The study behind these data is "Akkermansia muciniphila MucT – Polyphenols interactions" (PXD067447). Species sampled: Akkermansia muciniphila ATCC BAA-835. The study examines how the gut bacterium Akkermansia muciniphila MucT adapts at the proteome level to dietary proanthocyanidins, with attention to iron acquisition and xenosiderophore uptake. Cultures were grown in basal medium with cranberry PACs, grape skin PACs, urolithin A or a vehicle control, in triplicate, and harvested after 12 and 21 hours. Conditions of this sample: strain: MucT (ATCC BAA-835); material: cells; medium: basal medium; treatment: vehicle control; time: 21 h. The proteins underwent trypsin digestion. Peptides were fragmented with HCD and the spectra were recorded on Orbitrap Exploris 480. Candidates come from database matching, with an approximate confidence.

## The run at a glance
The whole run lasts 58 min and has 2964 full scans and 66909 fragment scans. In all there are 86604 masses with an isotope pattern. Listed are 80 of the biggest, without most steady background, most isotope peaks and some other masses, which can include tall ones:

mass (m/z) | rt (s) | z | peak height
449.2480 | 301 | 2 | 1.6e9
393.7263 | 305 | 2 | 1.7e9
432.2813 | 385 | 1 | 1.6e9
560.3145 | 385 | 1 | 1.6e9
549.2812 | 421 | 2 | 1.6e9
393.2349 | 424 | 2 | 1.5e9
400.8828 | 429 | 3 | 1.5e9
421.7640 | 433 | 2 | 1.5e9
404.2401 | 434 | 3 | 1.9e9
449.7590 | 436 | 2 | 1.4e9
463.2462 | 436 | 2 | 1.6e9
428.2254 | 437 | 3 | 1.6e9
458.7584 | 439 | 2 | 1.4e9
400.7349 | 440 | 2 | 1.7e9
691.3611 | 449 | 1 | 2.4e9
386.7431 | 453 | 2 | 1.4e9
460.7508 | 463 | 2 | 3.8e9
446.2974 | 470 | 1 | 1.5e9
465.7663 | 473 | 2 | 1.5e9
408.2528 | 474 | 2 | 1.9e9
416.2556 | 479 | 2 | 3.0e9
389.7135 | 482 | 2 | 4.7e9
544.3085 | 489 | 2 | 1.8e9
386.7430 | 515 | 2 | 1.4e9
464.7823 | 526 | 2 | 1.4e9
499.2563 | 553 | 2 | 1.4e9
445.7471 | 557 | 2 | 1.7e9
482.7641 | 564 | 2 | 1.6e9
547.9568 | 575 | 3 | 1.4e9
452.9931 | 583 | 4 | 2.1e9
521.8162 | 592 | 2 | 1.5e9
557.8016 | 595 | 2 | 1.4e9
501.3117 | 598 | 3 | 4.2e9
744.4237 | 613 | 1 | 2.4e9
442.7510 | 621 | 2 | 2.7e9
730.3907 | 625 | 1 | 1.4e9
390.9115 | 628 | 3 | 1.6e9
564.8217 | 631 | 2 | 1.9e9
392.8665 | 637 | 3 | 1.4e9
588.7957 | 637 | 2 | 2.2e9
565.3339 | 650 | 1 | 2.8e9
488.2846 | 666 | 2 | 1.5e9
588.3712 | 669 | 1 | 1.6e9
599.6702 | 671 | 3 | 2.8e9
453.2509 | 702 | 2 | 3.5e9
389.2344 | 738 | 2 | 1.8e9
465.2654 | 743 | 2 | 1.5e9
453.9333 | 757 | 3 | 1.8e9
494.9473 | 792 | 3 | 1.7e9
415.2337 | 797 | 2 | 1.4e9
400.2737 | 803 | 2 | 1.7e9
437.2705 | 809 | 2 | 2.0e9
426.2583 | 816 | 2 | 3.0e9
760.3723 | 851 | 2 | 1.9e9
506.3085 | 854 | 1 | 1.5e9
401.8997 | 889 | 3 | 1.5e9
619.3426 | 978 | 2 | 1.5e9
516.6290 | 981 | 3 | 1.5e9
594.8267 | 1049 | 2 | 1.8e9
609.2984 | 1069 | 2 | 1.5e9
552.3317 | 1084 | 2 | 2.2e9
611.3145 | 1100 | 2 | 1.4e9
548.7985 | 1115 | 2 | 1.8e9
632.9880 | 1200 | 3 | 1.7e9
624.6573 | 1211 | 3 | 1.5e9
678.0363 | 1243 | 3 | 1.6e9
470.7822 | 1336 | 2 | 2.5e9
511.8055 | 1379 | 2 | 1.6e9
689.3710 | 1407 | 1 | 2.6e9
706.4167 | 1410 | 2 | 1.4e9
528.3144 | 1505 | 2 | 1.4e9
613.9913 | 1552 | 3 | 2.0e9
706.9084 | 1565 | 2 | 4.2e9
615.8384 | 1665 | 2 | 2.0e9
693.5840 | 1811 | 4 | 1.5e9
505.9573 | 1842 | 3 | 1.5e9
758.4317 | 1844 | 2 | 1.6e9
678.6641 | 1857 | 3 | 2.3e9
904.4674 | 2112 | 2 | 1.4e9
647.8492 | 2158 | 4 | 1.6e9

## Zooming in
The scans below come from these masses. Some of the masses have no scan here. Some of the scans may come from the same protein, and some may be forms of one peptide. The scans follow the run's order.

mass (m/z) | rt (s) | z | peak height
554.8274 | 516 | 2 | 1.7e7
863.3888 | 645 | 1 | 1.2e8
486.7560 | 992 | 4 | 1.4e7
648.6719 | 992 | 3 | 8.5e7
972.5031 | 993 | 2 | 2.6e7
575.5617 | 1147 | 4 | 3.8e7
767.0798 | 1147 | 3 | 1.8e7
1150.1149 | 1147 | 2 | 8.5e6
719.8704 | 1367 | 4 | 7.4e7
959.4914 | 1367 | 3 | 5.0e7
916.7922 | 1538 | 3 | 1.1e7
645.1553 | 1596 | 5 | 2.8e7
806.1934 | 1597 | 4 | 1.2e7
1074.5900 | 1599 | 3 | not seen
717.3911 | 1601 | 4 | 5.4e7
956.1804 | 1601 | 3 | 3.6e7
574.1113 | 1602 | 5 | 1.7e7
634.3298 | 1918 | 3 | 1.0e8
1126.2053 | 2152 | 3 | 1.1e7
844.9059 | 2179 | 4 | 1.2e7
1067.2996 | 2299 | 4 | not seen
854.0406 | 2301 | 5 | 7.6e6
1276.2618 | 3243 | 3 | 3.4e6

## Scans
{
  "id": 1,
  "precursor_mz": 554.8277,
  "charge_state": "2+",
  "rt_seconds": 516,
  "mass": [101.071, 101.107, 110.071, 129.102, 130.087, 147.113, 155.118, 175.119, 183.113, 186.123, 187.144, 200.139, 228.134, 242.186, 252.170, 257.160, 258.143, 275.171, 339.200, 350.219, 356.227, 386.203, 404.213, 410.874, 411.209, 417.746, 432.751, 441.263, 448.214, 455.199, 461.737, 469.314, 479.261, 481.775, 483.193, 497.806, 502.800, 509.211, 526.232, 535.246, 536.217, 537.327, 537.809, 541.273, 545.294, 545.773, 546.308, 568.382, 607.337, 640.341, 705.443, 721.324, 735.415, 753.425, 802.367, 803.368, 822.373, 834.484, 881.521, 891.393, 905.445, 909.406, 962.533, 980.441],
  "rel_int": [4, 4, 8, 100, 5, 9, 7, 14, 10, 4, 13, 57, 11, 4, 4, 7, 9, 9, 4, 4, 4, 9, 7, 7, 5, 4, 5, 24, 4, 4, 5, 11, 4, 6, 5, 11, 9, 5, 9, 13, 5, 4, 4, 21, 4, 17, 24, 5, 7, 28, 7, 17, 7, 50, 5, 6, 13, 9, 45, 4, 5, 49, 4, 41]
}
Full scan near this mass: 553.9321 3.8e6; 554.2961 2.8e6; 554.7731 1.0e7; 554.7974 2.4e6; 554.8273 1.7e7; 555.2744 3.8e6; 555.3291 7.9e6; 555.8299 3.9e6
Fragment matches: 101.071 is immonium Q, 101.107 is immonium K, 110.071 is immonium H, 129.102 is y1-H2O+, 130.087 is y1-NH3+, 147.113 is y1+, 200.139 is a2+, 228.134 is b2+, 242.186 is LK internal, 257.160 is y2-H2O+, 258.143 is y2-NH3+, 275.171 is y2+, 339.200 is b3-NH3+, 350.219 is IVH internal, 356.227 is b3+, 386.203 is y3-H2O+, 404.213 is y3+, 417.746 is b7++, 432.751 is y7-NH3++, 441.263 is y7++, 469.314 is b4+, 479.261 is IVHE internal, 481.775 is b8++, 497.806 is y8++, 541.273 is y4+, 546.308 is prec-NH3++, 568.382 is b5+, 640.341 is y5+, 705.443 is b6+, 735.415 is y6-H2O+, 753.425 is y6+, 834.484 is b7+, 881.521 is y7+, 962.533 is b8+
Plausible peptides:
1. NLKIVHEQK [99%]
Probable second peptide in the scan: KASTWSSGER/2 at m/z 554.77, with 175.119 is y1+, 448.214 is y4+, 535.246 is y5+, 721.324 is y6+, 822.373 is y7+, 909.406 is y8+, 980.441 is y9+

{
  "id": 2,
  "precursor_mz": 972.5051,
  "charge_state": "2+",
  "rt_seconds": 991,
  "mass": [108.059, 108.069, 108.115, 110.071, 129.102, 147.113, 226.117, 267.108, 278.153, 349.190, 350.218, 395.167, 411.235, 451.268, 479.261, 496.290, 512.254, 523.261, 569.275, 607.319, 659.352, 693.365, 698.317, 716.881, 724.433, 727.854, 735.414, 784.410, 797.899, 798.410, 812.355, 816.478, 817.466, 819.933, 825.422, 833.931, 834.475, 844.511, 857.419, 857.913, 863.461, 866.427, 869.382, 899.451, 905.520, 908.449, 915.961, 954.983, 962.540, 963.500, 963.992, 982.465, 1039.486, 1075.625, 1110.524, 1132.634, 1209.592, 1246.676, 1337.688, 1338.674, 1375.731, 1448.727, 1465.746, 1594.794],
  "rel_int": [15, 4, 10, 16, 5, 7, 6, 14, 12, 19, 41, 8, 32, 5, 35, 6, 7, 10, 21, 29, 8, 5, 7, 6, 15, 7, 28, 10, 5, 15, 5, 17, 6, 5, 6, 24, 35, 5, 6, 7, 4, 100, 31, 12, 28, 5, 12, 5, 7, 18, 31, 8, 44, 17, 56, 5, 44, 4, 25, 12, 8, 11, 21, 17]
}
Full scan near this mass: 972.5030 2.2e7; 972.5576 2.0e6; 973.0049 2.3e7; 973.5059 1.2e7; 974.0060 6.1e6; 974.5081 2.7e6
Fragment matches: 110.071 is immonium H, 129.102 is y1-H2O+, 147.113 is y1+, 267.108 is HE internal, 278.153 is y2+, 349.190 is y3+, 350.218 is b3+, 395.167 is HEQ internal, 451.268 is a4+, 479.261 is b4+, 512.254 is y4+, 523.261 is HEQK internal, 569.275 is y5+, 607.319 is b5+, 698.317 is y6+, 716.881 is b14++, 735.414 is b6+, 797.899 is y15++, 798.410 is b15++, 812.355 is y7+, 816.478 is b7-H2O+, 825.422 is b16-NH3++, 833.931 is b16++, 834.475 is b7+, 857.419 is y16-H2O++, 857.913 is y16-NH3++, 866.427 is y16++, 869.382 is y8+, 899.451 is b17++, 905.520 is b8+, 915.961 is y17++, 962.540 is b9+, 963.500 is prec-H2O++, 963.992 is prec-NH3++, 982.465 is y9+, 1039.486 is y10+, 1075.625 is b10+, 1110.524 is y11+, 1209.592 is y12+, 1337.688 is y13+, 1375.731 is b13+, 1448.727 is y14-NH3+, 1465.746 is y14+, 1594.794 is y15+
Plausible peptides:
1. IVHEQKVAGLGNEGYAMK [99%]

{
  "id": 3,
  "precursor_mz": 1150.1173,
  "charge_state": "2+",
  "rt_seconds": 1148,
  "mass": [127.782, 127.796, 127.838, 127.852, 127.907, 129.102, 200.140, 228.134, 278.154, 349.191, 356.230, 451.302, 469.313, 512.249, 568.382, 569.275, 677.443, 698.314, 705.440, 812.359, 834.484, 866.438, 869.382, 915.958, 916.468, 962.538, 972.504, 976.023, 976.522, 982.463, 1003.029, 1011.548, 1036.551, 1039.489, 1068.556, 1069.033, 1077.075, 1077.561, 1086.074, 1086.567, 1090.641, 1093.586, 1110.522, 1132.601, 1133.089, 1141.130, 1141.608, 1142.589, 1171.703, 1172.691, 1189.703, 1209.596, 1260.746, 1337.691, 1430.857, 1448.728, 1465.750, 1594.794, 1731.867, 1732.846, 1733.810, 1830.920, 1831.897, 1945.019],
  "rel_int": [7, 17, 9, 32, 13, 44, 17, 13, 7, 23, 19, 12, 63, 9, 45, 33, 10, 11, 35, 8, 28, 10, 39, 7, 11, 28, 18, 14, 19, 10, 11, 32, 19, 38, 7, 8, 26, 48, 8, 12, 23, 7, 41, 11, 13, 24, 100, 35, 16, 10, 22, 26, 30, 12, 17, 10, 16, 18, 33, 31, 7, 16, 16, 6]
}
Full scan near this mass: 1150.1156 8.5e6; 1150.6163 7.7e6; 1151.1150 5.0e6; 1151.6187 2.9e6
Relative to scan 2, this peptide measures about 355.22 Da heavier. The peaks in common include scan 2's y10+, y11+, y12+, y13+, y14+, y15+, y16++ and y17++. Shifted by that mass: that scan's b3+ to 705.440 (b6+ here), b4+ to 834.484 (b7+ here), b5+ to 962.538 (b8+ here), b6+ to 1090.641 (b9+ here), b7+ to 1189.703 (b10+ here).
Fragment matches: 129.102 is y1-H2O+, 200.140 is a2+, 228.134 is b2+, 278.154 is y2+, 349.191 is y3+, 356.230 is b3+, 451.302 is b4-H2O+, 469.313 is b4+, 512.249 is y4+, 568.382 is b5+, 569.275 is y5+, 677.443 is a6+, 698.314 is y6+, 705.440 is b6+, 812.359 is y7+, 834.484 is b7+, 866.438 is y16++, 869.382 is y8+, 915.958 is y17++, 916.468 is y17++ isotope, 962.538 is b8+, 972.504 is y18++, 976.023 is b18++, 976.522 is b18++ isotope, 982.463 is y9+, 1003.029 is b19-NH3++, 1011.548 is b19++, 1036.551 is y19++, 1039.489 is y10+, 1068.556 is b20-NH3++, 1077.075 is b20++, 1090.641 is b9+, 1110.522 is y11+, 1141.608 is prec-NH3++, 1171.703 is b10-H2O+, 1172.691 is b10-NH3+, 1189.703 is b10+, 1209.596 is y12+, 1260.746 is b11+, 1337.691 is y13+, 1430.857 is b13+, 1448.728 is y14-NH3+, 1465.750 is y14+, 1594.794 is y15+, 1731.867 is y16+, 1830.920 is y17+
Plausible peptides:
1. NLKIVHEQKVAGLGNEGYAMK [99%]

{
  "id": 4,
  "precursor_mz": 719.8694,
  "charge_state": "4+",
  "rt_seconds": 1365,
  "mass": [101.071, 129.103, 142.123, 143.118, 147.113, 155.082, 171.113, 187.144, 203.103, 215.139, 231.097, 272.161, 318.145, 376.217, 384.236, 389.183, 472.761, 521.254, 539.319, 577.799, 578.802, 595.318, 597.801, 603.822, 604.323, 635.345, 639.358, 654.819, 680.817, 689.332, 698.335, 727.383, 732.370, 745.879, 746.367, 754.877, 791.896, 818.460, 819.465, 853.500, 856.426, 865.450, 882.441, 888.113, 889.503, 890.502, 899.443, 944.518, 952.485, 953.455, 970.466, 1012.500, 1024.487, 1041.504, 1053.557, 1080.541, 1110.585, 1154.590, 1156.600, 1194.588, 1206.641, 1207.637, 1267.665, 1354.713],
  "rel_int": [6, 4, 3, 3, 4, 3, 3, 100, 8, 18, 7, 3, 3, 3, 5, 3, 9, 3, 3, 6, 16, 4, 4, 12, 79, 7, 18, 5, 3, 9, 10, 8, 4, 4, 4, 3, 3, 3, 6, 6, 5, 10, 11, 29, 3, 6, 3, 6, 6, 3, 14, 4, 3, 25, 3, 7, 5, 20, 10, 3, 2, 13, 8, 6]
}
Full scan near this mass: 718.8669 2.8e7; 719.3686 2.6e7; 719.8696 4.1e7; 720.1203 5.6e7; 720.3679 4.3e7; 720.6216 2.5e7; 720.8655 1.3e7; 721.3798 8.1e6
Fragment matches: 101.071 is immonium Q, 129.103 is y1-H2O+, 143.118 is IG-CO internal, 147.113 is y1+, 171.113 is IG internal, 187.144 is a2+, 215.139 is b2+, 272.161 is b3+, 384.236 is GAVR internal, 521.254 is y9++, 539.319 is y4+, 577.799 is y10++, 727.383 is y6+, 791.896 is y14++, 856.426 is y7+, 888.113 is y25+++, 899.443 is y16++, 970.466 is y8+, 1012.500 is y18++, 1024.487 is y9-NH3+, 1041.504 is y9+, 1154.590 is y10+, 1267.665 is y11+, 1354.713 is y12+
Plausible peptides:
1. TIGAVRPSAPESQNNSLLANEGMYTKK [99%]
Probable second peptide in the scan: TEPGYATELVTQK/2 at m/z 718.87, with 231.097 is b2+, 376.217 is y3+, 818.460 is y7+, 889.503 is y8+, 1206.641 is y11+

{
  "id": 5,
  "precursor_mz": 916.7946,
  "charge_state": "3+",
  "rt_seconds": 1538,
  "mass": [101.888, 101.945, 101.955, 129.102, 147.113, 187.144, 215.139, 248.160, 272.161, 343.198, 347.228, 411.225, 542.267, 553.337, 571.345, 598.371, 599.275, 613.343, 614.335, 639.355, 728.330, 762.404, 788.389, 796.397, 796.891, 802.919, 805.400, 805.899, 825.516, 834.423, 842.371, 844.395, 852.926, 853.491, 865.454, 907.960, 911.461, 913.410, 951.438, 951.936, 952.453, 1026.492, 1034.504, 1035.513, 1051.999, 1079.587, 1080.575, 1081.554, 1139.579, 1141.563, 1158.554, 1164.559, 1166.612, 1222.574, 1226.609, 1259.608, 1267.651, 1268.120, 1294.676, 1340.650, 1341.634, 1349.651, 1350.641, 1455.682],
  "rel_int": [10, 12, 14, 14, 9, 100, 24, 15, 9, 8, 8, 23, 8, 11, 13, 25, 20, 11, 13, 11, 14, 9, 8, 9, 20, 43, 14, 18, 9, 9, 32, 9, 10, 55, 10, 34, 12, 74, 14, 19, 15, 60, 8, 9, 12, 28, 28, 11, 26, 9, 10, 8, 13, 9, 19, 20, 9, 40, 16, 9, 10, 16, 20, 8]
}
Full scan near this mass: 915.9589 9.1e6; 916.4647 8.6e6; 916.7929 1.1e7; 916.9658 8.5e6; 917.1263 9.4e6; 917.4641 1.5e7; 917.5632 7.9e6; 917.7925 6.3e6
Relative to scan 4, the neutral mass is about 128.09 Da lighter. The peaks in common include scan 4's b2+, b3+ and y1+. Shifted by that mass: that scan's y4+ to 411.225 (y3+ here), y7+ to 728.330 (y6+ here), y8+ to 842.371 (y7+ here), y9+ to 913.410 (y8+ here), y10+ to 1026.492 (y9+ here).
Fragment matches: 129.102 is y1-H2O+, 147.113 is y1+, 187.144 is a2+, 215.139 is b2+, 248.160 is y2+, 272.161 is b3+, 343.198 is b4+, 411.225 is y3+, 542.267 is y4+, 598.371 is b6+, 728.330 is y6+, 796.397 is b16-H2O++, 796.891 is b16-NH3++, 805.400 is b16++, 805.899 is b16++ isotope, 842.371 is y7+, 853.491 is b9+, 913.410 is y8+, 1026.492 is y9+, 1079.587 is b11+, 1139.579 is y10+, 1166.612 is b12+, 1226.609 is y11+, 1294.676 is b13+, 1340.650 is y12+
Plausible peptides:
1. TIGAVRPSAPESQNNSLLANEGMYTK [99%]

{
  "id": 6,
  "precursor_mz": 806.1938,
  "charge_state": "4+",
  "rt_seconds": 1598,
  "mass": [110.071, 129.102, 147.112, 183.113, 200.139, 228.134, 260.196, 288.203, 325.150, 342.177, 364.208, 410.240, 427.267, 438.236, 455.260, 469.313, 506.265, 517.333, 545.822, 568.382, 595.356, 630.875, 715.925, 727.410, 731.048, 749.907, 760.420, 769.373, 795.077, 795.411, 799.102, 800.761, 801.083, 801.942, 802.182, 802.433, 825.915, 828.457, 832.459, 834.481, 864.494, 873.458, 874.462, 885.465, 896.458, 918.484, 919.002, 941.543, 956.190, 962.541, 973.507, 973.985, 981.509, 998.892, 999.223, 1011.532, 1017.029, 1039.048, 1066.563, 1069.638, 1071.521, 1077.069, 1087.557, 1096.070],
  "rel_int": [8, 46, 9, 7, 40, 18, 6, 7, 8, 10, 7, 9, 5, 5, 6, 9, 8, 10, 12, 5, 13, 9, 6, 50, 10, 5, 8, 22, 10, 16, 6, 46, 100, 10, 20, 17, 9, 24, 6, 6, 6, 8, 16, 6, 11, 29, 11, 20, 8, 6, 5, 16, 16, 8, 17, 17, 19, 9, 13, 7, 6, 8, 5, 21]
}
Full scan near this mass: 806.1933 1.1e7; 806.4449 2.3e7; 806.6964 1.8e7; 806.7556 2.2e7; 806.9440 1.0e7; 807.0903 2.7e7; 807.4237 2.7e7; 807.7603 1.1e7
Compared with scan 3, this peptide measures about 922.53 Da heavier. Shared peaks include scan 3's b2+, b4+, b5+, b7+, b8+ and b20++.
Fragment matches: 110.071 is immonium H, 200.139 is a2+, 228.134 is b2+, 288.203 is y2+, 364.208 is y7++, 427.267 is QKVA internal, 469.313 is b4+, 545.822 is b9++, 568.382 is b5+, 595.356 is b10++, 630.875 is b11++, 715.925 is b13++, 727.410 is y7+, 801.942 is prec-NH3++++, 828.457 is y8+, 832.459 is b23+++, 834.481 is b7+, 885.465 is y25+++, 896.458 is y17++, 918.484 is y26+++, 941.543 is y9+, 962.541 is b8+, 981.509 is y19++, 1017.029 is y20++, 1066.563 is y21++, 1069.638 is y10+, 1077.069 is b20++
Plausible peptides:
1. NLKIVHEQKVAGLGNEGYAMKLTPGGVELR [99%]
Probable second peptide in the scan: QVNIQGKLPENWHNGADGSLLK/3 at m/z 806.76, with 147.112 is y1+, 260.196 is y2+, 342.177 is b3+, 455.260 is b4+, 517.333 is y5+, 760.420 is y8+, 874.462 is y9+

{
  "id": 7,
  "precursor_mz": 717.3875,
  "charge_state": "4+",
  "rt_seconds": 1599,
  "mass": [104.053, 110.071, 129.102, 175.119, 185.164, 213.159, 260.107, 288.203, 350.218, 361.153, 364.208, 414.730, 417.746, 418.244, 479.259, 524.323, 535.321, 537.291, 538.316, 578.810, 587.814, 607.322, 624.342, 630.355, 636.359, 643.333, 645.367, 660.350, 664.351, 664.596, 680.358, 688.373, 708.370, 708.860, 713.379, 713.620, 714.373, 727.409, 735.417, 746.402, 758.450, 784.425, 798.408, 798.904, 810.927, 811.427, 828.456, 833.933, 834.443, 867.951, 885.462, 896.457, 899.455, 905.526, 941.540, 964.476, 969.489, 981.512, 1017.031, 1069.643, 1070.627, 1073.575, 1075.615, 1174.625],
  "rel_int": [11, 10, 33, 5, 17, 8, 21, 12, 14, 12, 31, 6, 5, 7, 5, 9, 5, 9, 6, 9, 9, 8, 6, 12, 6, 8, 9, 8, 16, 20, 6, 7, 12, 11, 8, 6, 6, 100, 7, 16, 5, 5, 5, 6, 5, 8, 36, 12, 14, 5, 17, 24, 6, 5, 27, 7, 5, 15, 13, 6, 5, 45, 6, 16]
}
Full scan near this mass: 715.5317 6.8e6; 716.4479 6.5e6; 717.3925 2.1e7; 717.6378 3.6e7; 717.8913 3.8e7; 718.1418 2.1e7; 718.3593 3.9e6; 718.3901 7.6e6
Relative to scan 6, this peptide measures about 355.23 Da lighter. Shared peaks include scan 6's y7++, y8+, y9+, y10+, y17++, y19++, y20++ and y25+++. Moved by the same mass, divided by the ion's charge: that scan's b5+ to 213.159 (b2+ here), b7+ to 479.259 (b4+ here), b8+ to 607.322 (b5+ here), b10++ to 417.746 (b7++ here), b13++ to 538.316 (b10++ here).
Fragment matches: 104.053 is immonium M, 110.071 is immonium H, 175.119 is y1+, 185.164 is a2+, 213.159 is b2+, 288.203 is y2+, 350.218 is b3+, 364.208 is y7++, 414.730 is y8++, 417.746 is b7++, 479.259 is b4+, 535.321 is y10++, 538.316 is b10++, 607.322 is b5+, 630.355 is y6+, 636.359 is y12++, 664.351 is y25++++, 680.358 is b19+++, 688.373 is b13++, 708.370 is b14-NH3++, 727.409 is y7+, 735.417 is b6+, 746.402 is y14++, 784.425 is b23+++, 798.408 is b15++, 798.904 is b15++ isotope, 810.927 is y15++, 811.427 is y8-NH3+, 828.456 is y8+, 833.933 is b16++, 867.951 is y16++, 885.462 is y25+++, 896.457 is y17++, 899.455 is b17++, 905.526 is b8+, 941.540 is y9+, 981.512 is y19++, 1017.031 is y20++, 1069.643 is y10+, 1075.615 is b10+
Plausible peptides:
1. IVHEQKVAGLGNEGYAMKLTPGGVELR [99%]

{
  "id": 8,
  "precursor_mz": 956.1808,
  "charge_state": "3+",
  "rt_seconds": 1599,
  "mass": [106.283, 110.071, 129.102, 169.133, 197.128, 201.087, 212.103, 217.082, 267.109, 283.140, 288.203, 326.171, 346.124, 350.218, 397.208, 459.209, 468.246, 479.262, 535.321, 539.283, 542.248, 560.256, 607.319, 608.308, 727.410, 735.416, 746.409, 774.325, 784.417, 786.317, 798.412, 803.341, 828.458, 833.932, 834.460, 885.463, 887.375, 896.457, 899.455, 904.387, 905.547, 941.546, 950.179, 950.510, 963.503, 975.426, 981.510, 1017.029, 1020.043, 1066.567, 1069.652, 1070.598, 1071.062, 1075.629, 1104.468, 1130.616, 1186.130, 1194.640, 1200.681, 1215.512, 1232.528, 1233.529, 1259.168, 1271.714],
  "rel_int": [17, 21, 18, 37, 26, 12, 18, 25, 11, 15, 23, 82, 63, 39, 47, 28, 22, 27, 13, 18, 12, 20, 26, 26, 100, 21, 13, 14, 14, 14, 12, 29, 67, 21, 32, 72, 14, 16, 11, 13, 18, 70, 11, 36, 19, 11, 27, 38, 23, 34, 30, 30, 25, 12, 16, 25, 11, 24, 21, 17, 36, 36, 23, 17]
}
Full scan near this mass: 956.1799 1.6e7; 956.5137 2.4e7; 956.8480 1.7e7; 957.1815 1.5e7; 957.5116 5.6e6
The same neutral mass as scan 7, at another charge and at about the same time. The peaks in common include scan 7's y8+, y9+, y10++, y14++, y17++, y19++, y20++ and y25+++.
Fragment matches: 110.071 is immonium H, 212.103 is PGG internal, 267.109 is HE internal, 288.203 is y2+, 350.218 is b3+, 479.262 is b4+, 535.321 is y10++, 607.319 is b5+, 727.410 is y7+, 735.416 is b6+, 746.409 is y14++, 798.412 is b15++, 828.458 is y8+, 833.932 is b16++, 885.463 is y25+++, 896.457 is y17++, 899.455 is b17++, 941.546 is y9+, 950.179 is prec-H2O+++, 950.510 is prec-NH3+++, 963.503 is b18++, 981.510 is y19++, 1017.029 is y20++, 1020.043 is b19++, 1066.567 is y21++, 1075.629 is b10+, 1130.616 is y22++, 1186.130 is y23-NH3++, 1194.640 is y23++, 1200.681 is y11+, 1259.168 is y24++, 1271.714 is y12+
Plausible peptides:
1. IVHEQKVAGLGNEGYAMKLTPGGVELR [99%]

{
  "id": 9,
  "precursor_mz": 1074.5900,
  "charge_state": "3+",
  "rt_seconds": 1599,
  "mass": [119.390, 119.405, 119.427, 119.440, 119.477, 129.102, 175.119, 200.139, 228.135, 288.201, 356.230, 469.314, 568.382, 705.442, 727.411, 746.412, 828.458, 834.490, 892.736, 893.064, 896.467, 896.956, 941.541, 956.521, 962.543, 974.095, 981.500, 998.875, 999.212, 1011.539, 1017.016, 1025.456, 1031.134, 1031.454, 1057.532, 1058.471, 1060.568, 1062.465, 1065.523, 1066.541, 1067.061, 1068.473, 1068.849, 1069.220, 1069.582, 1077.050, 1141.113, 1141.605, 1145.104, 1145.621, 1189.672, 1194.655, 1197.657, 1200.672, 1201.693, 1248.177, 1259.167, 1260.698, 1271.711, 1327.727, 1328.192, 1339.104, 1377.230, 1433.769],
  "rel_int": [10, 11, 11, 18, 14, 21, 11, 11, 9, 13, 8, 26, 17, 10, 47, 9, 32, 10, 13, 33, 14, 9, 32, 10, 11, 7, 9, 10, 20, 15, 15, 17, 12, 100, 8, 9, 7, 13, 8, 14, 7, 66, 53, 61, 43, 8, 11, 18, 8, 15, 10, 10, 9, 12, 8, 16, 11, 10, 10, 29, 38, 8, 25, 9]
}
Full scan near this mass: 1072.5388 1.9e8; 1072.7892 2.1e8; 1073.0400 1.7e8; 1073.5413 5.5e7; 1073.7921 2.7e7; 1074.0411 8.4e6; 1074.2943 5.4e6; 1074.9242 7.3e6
Same neutral mass as scan 6, at another charge and at about the same time. Recurring here: that scan's b20++, y2+, y7+, y8+, y9+, y17++, y19++ and y20++.
Fragment matches: 175.119 is y1+, 200.139 is a2+, 228.135 is b2+, 288.201 is y2+, 356.230 is b3+, 469.314 is b4+, 568.382 is b5+, 705.442 is b6+, 727.411 is y7+, 746.412 is y14++, 828.458 is y8+, 834.490 is b7+, 896.467 is y17++, 941.541 is y9+, 962.543 is b8+, 981.500 is y19++, 998.875 is y28+++, 999.212 is y28+++ isotope, 1011.539 is b19++, 1017.016 is y20++, 1077.050 is b20++, 1141.113 is b21++, 1141.605 is b21++ isotope, 1194.655 is y23++, 1197.657 is b22++, 1200.672 is y11+, 1248.177 is b23++, 1259.167 is y24++, 1271.711 is y12+, 1377.230 is y26++, 1433.769 is y27++
Plausible peptides:
1. NLKIVHEQKVAGLGNEGYAMKLTPGGVELR [99%]

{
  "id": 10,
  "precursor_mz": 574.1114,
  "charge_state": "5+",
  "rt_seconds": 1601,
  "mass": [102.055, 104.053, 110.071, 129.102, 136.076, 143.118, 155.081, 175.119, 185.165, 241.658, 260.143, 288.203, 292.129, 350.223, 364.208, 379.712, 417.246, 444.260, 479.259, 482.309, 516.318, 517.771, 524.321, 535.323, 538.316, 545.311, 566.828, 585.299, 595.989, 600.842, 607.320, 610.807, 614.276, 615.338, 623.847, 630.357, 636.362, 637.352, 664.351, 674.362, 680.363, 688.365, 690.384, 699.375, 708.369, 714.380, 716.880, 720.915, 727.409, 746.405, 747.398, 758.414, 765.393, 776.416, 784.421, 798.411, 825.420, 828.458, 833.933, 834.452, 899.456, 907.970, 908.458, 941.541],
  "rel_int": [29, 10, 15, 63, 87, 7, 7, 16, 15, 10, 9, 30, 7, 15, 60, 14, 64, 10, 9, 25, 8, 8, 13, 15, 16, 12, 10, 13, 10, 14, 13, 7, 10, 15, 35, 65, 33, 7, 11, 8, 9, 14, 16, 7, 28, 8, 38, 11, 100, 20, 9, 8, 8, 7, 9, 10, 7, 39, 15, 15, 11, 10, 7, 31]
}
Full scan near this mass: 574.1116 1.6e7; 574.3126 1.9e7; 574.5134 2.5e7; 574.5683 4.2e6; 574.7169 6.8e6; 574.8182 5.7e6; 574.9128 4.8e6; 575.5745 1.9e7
The same neutral mass as scan 8, in a different charge state and at about the same time. Recurring here: scan 8's b16++, b17++, y2+, y7+, y8+, y9+, y10++ and y14++.
Fragment matches: 102.055 is immonium E, 104.053 is immonium M, 110.071 is immonium H, 136.076 is immonium Y, 155.081 is PG internal, 175.119 is y1+, 185.165 is a2+, 260.143 is MK internal, 288.203 is y2+, 292.129 is GYA internal, 350.223 is b3+, 364.208 is y7++, 417.246 is y3+, 444.260 is b8-H2O++, 479.259 is b4+, 516.318 is y4+, 535.323 is y10++, 538.316 is b10++, 566.828 is b11++, 600.842 is y11++, 607.320 is b5+, 615.338 is b12-NH3++, 623.847 is b12++, 630.357 is y6+, 636.362 is y12++, 680.363 is b19+++, 688.365 is b13++, 708.369 is b14-NH3++, 716.880 is b14++, 727.409 is y7+, 746.405 is y14++, 798.411 is b15++, 825.420 is b16-NH3++, 828.458 is y8+, 833.933 is b16++, 899.456 is b17++, 941.541 is y9+
Plausible peptides:
1. IVHEQKVAGLGNEGYAMKLTPGGVELR [99%]

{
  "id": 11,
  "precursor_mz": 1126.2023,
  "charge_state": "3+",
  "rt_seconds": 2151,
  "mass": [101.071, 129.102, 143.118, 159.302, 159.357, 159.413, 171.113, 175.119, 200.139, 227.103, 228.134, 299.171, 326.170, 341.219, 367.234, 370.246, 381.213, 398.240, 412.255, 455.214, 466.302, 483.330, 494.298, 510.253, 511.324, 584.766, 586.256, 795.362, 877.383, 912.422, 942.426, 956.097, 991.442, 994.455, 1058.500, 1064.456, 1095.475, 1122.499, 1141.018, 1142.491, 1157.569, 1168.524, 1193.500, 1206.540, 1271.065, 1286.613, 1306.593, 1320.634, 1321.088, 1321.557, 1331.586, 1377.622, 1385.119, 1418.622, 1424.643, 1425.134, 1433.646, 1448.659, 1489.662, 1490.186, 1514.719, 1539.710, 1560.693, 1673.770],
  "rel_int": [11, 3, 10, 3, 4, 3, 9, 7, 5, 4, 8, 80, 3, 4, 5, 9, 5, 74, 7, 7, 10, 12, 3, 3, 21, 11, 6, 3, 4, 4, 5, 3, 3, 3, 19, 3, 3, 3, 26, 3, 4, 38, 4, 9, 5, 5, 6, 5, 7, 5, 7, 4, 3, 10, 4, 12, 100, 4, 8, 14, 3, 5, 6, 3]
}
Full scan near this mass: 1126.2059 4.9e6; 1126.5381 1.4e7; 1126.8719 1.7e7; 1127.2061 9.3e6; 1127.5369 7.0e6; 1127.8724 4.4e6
Fragment matches: 101.071 is immonium Q, 143.118 is a2+, 171.113 is b2+, 175.119 is y1+, 200.139 is QV-CO internal, 227.103 is PE internal, 228.134 is QV internal, 299.171 is b3+, 326.170 is PEV internal, 341.219 is IQV internal, 370.246 is a4+, 381.213 is b4-NH3+, 398.240 is b4+, 455.214 is PEVE internal, 483.330 is a5+, 494.298 is b5-NH3+, 511.324 is b5+, 584.766 is y9++, 586.256 is PEVEM internal, 795.362 is y6+, 942.426 is y7+, 1141.018 is y20++, 1168.524 is y9+, 1206.540 is y21++, 1271.065 is y22++, 1331.586 is y10+, 1385.119 is y24++, 1418.622 is y11+, 1424.643 is y25-H2O++, 1425.134 is y25-NH3++, 1433.646 is y25++, 1489.662 is y12+, 1490.186 is y26++, 1539.710 is y27++, 1560.693 is y13+, 1673.770 is y14+
Plausible peptides:
1. GIQVLPEVEMPGHNMALAASYPEFC[Propionamide]CNTKR [70%]

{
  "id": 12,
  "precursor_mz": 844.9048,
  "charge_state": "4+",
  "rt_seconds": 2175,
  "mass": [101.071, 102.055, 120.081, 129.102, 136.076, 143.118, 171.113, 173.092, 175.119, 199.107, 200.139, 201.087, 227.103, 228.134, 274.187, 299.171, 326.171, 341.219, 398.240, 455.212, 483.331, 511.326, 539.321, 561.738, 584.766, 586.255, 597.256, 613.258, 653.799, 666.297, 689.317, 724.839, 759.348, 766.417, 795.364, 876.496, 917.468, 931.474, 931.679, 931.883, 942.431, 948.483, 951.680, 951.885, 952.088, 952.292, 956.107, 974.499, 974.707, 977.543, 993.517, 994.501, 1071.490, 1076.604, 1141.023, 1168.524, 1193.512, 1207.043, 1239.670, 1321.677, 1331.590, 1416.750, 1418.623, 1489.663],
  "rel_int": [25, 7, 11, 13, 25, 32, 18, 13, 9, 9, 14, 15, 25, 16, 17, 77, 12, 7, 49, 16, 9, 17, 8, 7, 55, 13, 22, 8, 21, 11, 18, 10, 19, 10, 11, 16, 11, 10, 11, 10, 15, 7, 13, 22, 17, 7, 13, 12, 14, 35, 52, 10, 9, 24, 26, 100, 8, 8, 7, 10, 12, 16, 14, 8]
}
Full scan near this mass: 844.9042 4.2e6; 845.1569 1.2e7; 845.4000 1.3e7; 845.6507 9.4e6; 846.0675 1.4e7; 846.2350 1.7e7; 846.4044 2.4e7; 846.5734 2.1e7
Fragment matches: 101.071 is immonium Q, 102.055 is immonium E, 120.081 is immonium F, 136.076 is immonium Y, 143.118 is a2+, 171.113 is b2+, 175.119 is y1+, 199.107 is PE-CO internal, 200.139 is QV-CO internal, 227.103 is PE internal, 228.134 is QV internal, 299.171 is b3+, 326.171 is PEV internal, 341.219 is IQV internal, 398.240 is b4+, 455.212 is PEVE internal, 483.331 is a5+, 511.326 is b5+, 584.766 is y9++, 586.255 is PEVEM internal, 666.297 is y10++, 795.364 is y6+, 942.431 is y7+, 956.107 is y25+++, 1141.023 is y20++, 1168.524 is y9+, 1331.590 is y10+, 1418.623 is y11+, 1489.663 is y12+
Plausible peptides:
1. GIQVLPEVEMPGHNMALAASYPEFCC[Propionamide]NTKR [35%]

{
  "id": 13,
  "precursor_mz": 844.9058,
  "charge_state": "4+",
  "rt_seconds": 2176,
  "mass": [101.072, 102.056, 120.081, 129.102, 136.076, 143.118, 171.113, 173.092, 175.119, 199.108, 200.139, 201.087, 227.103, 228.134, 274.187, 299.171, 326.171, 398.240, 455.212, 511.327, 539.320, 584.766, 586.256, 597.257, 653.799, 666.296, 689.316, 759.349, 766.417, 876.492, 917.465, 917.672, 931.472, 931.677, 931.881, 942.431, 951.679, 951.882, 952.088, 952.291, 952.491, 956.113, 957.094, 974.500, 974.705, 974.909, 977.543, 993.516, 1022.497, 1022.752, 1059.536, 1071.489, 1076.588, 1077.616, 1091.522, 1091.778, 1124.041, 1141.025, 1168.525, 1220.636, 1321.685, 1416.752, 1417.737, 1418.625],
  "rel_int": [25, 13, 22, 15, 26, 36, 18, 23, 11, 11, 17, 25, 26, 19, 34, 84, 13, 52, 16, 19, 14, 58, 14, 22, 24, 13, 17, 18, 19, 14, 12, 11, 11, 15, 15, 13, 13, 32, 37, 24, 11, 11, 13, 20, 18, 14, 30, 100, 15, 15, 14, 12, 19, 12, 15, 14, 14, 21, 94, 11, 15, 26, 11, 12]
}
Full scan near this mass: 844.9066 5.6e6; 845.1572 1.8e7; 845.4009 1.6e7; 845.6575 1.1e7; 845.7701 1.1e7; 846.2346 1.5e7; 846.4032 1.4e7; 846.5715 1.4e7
Fragment matches: 101.072 is immonium Q, 102.056 is immonium E, 120.081 is immonium F, 136.076 is immonium Y, 143.118 is a2+, 171.113 is b2+, 175.119 is y1+, 299.171 is b3+, 326.171 is PEV internal, 398.240 is b4+, 455.212 is PEVE internal, 511.327 is b5+, 584.766 is y9++, 586.256 is PEVEM internal, 666.296 is y10++, 942.431 is y7+, 1141.025 is y20++, 1168.525 is y9+, 1418.625 is y11+
Plausible peptides:
1. GIQVLPEVEMPGHNMALAASYPEFC[Propionamide]CNTKR [35%]

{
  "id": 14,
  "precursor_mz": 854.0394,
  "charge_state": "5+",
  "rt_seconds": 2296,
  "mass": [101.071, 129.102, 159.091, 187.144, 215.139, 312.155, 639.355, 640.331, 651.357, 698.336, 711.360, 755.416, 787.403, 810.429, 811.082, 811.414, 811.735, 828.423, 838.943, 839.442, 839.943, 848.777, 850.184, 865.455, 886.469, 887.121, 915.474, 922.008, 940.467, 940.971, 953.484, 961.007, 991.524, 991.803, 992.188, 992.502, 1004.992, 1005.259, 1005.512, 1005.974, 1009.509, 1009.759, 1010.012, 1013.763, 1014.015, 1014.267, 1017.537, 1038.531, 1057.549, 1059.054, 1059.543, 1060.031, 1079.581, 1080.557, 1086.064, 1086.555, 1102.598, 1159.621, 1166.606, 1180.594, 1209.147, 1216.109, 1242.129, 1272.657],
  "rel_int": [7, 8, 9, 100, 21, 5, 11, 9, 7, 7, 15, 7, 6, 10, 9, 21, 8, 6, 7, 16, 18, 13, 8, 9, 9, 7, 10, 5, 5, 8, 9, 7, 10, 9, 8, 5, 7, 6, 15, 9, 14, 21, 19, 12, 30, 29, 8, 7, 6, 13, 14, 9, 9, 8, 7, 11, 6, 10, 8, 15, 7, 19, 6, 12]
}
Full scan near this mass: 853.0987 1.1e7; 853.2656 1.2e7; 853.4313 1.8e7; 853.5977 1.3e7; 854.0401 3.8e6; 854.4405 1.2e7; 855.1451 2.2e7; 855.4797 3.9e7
Relative to scan 4, the neutral mass is about 1389.71 Da heavier. The peaks in common include scan 4's b2+. Shifted by that mass, divided by the ion's charge: scan 4's y9++ to 1216.109 (y21++ here), y10++ to 1272.657 (y22++ here).
Fragment matches: 101.071 is immonium Q, 187.144 is a2+, 215.139 is b2+, 312.155 is y5-NH3++, 640.331 is y5+, 711.360 is y6+, 787.403 is y20+++, 810.429 is y7+, 811.082 is y21+++, 811.414 is y21+++ isotope, 848.777 is y22+++, 886.469 is y23+++, 915.474 is y24+++, 953.484 is b27+++, 1038.531 is y9+, 1059.054 is y18++, 1079.581 is b11+, 1166.606 is b12+, 1180.594 is y20++, 1216.109 is y21++, 1272.657 is y22++
Plausible peptides:
1. TIGAVRPSAPESQNNSLLANEGMYTKKELQDLVAYCKAR [90%]

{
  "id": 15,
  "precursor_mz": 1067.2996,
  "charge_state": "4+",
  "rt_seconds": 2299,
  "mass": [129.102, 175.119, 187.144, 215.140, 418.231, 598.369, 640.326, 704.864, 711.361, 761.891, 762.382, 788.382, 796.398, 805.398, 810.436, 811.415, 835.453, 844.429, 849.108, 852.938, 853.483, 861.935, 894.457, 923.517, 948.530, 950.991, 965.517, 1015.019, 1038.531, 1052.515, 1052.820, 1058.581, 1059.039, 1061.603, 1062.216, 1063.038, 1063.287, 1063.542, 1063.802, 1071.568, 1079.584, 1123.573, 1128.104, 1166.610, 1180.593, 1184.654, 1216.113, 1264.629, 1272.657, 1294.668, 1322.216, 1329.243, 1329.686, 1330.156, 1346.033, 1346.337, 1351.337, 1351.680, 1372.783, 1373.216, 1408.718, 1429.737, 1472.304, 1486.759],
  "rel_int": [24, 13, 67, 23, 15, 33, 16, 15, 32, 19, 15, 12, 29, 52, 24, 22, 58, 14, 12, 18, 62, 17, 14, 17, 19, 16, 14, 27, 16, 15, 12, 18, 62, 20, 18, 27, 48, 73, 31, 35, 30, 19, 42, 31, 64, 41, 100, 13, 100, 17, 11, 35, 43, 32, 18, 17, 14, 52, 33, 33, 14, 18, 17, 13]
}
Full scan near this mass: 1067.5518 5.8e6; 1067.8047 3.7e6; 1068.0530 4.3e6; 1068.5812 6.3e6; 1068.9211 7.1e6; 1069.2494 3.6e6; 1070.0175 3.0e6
Same neutral mass as scan 14, at another charge and at about the same time. Shared peaks include scan 14's y5+, y6+, y7+, y9+, y18++, y20++, y21++ and y22++.
Fragment matches: 175.119 is y1+, 187.144 is a2+, 215.140 is b2+, 598.369 is b6+, 640.326 is y5+, 704.864 is b14++, 711.361 is y6+, 761.891 is b15++, 796.398 is b16-H2O++, 805.398 is b16++, 810.436 is y7+, 852.938 is b17-H2O++, 853.483 is b9+, 861.935 is b17++, 923.517 is y8+, 1038.531 is y9+, 1059.039 is y18++, 1063.038 is prec-NH3++++, 1063.287 is prec-NH3++++ isotope, 1063.542 is prec-NH3++++ 2nd isotope, 1079.584 is b11+, 1123.573 is y19++, 1166.610 is b12+, 1180.593 is y20++, 1216.113 is y21++, 1272.657 is y22++, 1294.668 is b13+, 1351.337 is y37+++, 1351.680 is y37+++ isotope, 1408.718 is b14+, 1429.737 is b27++, 1486.759 is y26++
Plausible peptides:
1. TIGAVRPSAPESQNNSLLANEGMYTKKELQDLVAYCKAR [99%]

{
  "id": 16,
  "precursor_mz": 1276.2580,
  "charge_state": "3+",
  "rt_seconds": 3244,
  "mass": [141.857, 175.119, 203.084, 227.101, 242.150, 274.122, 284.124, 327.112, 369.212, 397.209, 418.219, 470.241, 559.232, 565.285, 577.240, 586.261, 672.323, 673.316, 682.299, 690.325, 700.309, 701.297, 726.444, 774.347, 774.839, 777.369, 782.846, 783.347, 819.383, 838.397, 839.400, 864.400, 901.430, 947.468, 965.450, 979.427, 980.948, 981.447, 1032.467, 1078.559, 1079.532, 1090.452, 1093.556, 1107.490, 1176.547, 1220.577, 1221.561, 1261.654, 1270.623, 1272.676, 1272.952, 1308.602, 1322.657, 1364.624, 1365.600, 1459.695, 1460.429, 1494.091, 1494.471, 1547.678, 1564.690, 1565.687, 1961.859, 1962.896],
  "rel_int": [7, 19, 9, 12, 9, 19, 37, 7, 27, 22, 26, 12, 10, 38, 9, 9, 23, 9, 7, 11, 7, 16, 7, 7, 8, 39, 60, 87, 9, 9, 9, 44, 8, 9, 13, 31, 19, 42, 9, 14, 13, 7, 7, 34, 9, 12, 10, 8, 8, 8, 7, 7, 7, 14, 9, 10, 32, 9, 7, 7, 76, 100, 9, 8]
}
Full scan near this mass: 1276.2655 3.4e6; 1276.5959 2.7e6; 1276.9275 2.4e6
Fragment matches: 175.119 is y1+, 203.084 is b2+, 227.101 is PE internal, 242.150 is QL internal, 274.122 is b3+, 284.124 is PEG internal, 397.209 is PEGL internal, 418.219 is y3+, 559.232 is b6-H2O+, 565.285 is y4+, 577.240 is b6+, 586.261 is PCGSIQ internal, 672.323 is b7-H2O+, 690.325 is b7+, 774.347 is y14-NH3++, 777.369 is y6+, 782.846 is y14++, 783.347 is y14++ isotope, 819.383 is b8-H2O+, 839.400 is y15++, 864.400 is y7+, 965.450 is b9+, 979.427 is y8+, 980.948 is y18++, 981.447 is y18++ isotope, 1078.559 is b10+, 1090.452 is y9-NH3+, 1107.490 is y9+, 1220.577 is y10+, 1364.624 is y12+, 1365.600 is y25-H2O++, 1547.678 is y14-NH3+, 1564.690 is y14+, 1565.687 is y14+ isotope, 1962.896 is b18+
Plausible peptides:
1. AMAMATLFQLQDQLSDTPEGLPCGSIQDSPDFGWR at M+1 [85%]

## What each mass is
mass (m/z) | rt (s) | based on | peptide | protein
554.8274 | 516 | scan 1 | NLKIVHEQK | beta-N-acetylhexosaminidase (B2UQX3)
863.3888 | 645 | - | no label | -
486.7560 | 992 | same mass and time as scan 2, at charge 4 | IVHEQKVAGLGNEGYAMK | beta-N-acetylhexosaminidase (B2UQX3)
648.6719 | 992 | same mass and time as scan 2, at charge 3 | IVHEQKVAGLGNEGYAMK | beta-N-acetylhexosaminidase (B2UQX3)
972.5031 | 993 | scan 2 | IVHEQKVAGLGNEGYAMK | beta-N-acetylhexosaminidase (B2UQX3)
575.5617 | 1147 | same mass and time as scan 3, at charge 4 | NLKIVHEQKVAGLGNEGYAMK | beta-N-acetylhexosaminidase (B2UQX3)
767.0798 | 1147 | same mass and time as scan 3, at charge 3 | NLKIVHEQKVAGLGNEGYAMK | beta-N-acetylhexosaminidase (B2UQX3)
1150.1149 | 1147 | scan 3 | NLKIVHEQKVAGLGNEGYAMK | beta-N-acetylhexosaminidase (B2UQX3)
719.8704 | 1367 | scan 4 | TIGAVRPSAPESQNNSLLANEGMYTKK | beta-N-acetylhexosaminidase (B2UQX3)
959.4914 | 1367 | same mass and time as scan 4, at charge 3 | TIGAVRPSAPESQNNSLLANEGMYTKK | beta-N-acetylhexosaminidase (B2UQX3)
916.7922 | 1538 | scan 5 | TIGAVRPSAPESQNNSLLANEGMYTK | beta-N-acetylhexosaminidase (B2UQX3)
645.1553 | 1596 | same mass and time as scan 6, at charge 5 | NLKIVHEQKVAGLGNEGYAMKLTPGGVELR | beta-N-acetylhexosaminidase (B2UQX3)
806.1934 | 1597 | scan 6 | NLKIVHEQKVAGLGNEGYAMKLTPGGVELR | beta-N-acetylhexosaminidase (B2UQX3)
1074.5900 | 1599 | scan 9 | NLKIVHEQKVAGLGNEGYAMKLTPGGVELR | beta-N-acetylhexosaminidase (B2UQX3)
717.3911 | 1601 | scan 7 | IVHEQKVAGLGNEGYAMKLTPGGVELR | beta-N-acetylhexosaminidase (B2UQX3)
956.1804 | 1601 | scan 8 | IVHEQKVAGLGNEGYAMKLTPGGVELR | beta-N-acetylhexosaminidase (B2UQX3)
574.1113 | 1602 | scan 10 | IVHEQKVAGLGNEGYAMKLTPGGVELR | beta-N-acetylhexosaminidase (B2UQX3)
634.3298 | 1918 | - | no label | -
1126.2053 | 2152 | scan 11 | GIQVLPEVEMPGHNMALAASYPEFC[Propionamide]CNTKR (uncertain) | beta-N-acetylhexosaminidase (B2UQX3), if the peptide is right
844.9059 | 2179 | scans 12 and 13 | GIQVLPEVEMPGHNMALAASYPEFCC[Propionamide]NTKR (only a guess) | beta-N-acetylhexosaminidase (B2UQX3), if the peptide is right
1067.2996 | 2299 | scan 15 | TIGAVRPSAPESQNNSLLANEGMYTKKELQDLVAYCKAR | beta-N-acetylhexosaminidase (B2UQX3)
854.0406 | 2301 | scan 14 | TIGAVRPSAPESQNNSLLANEGMYTKKELQDLVAYCKAR | beta-N-acetylhexosaminidase (B2UQX3)
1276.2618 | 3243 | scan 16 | AMAMATLFQLQDQLSDTPEGLPCGSIQDSPDFGWR at M+1 | beta-N-acetylhexosaminidase (B2UQX3)

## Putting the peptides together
- Scans 1, 2, 3, 4, 5, 6, 7, 8, 9, 10, 14, 15 and 16: 9 peptides of beta-N-acetylhexosaminidase (Amuc_1032, B2UQX3). These scans cover residues 40-69, 77-111 and 164-202 of its 518 residues. Scans 11, 12 and 13 may belong here too.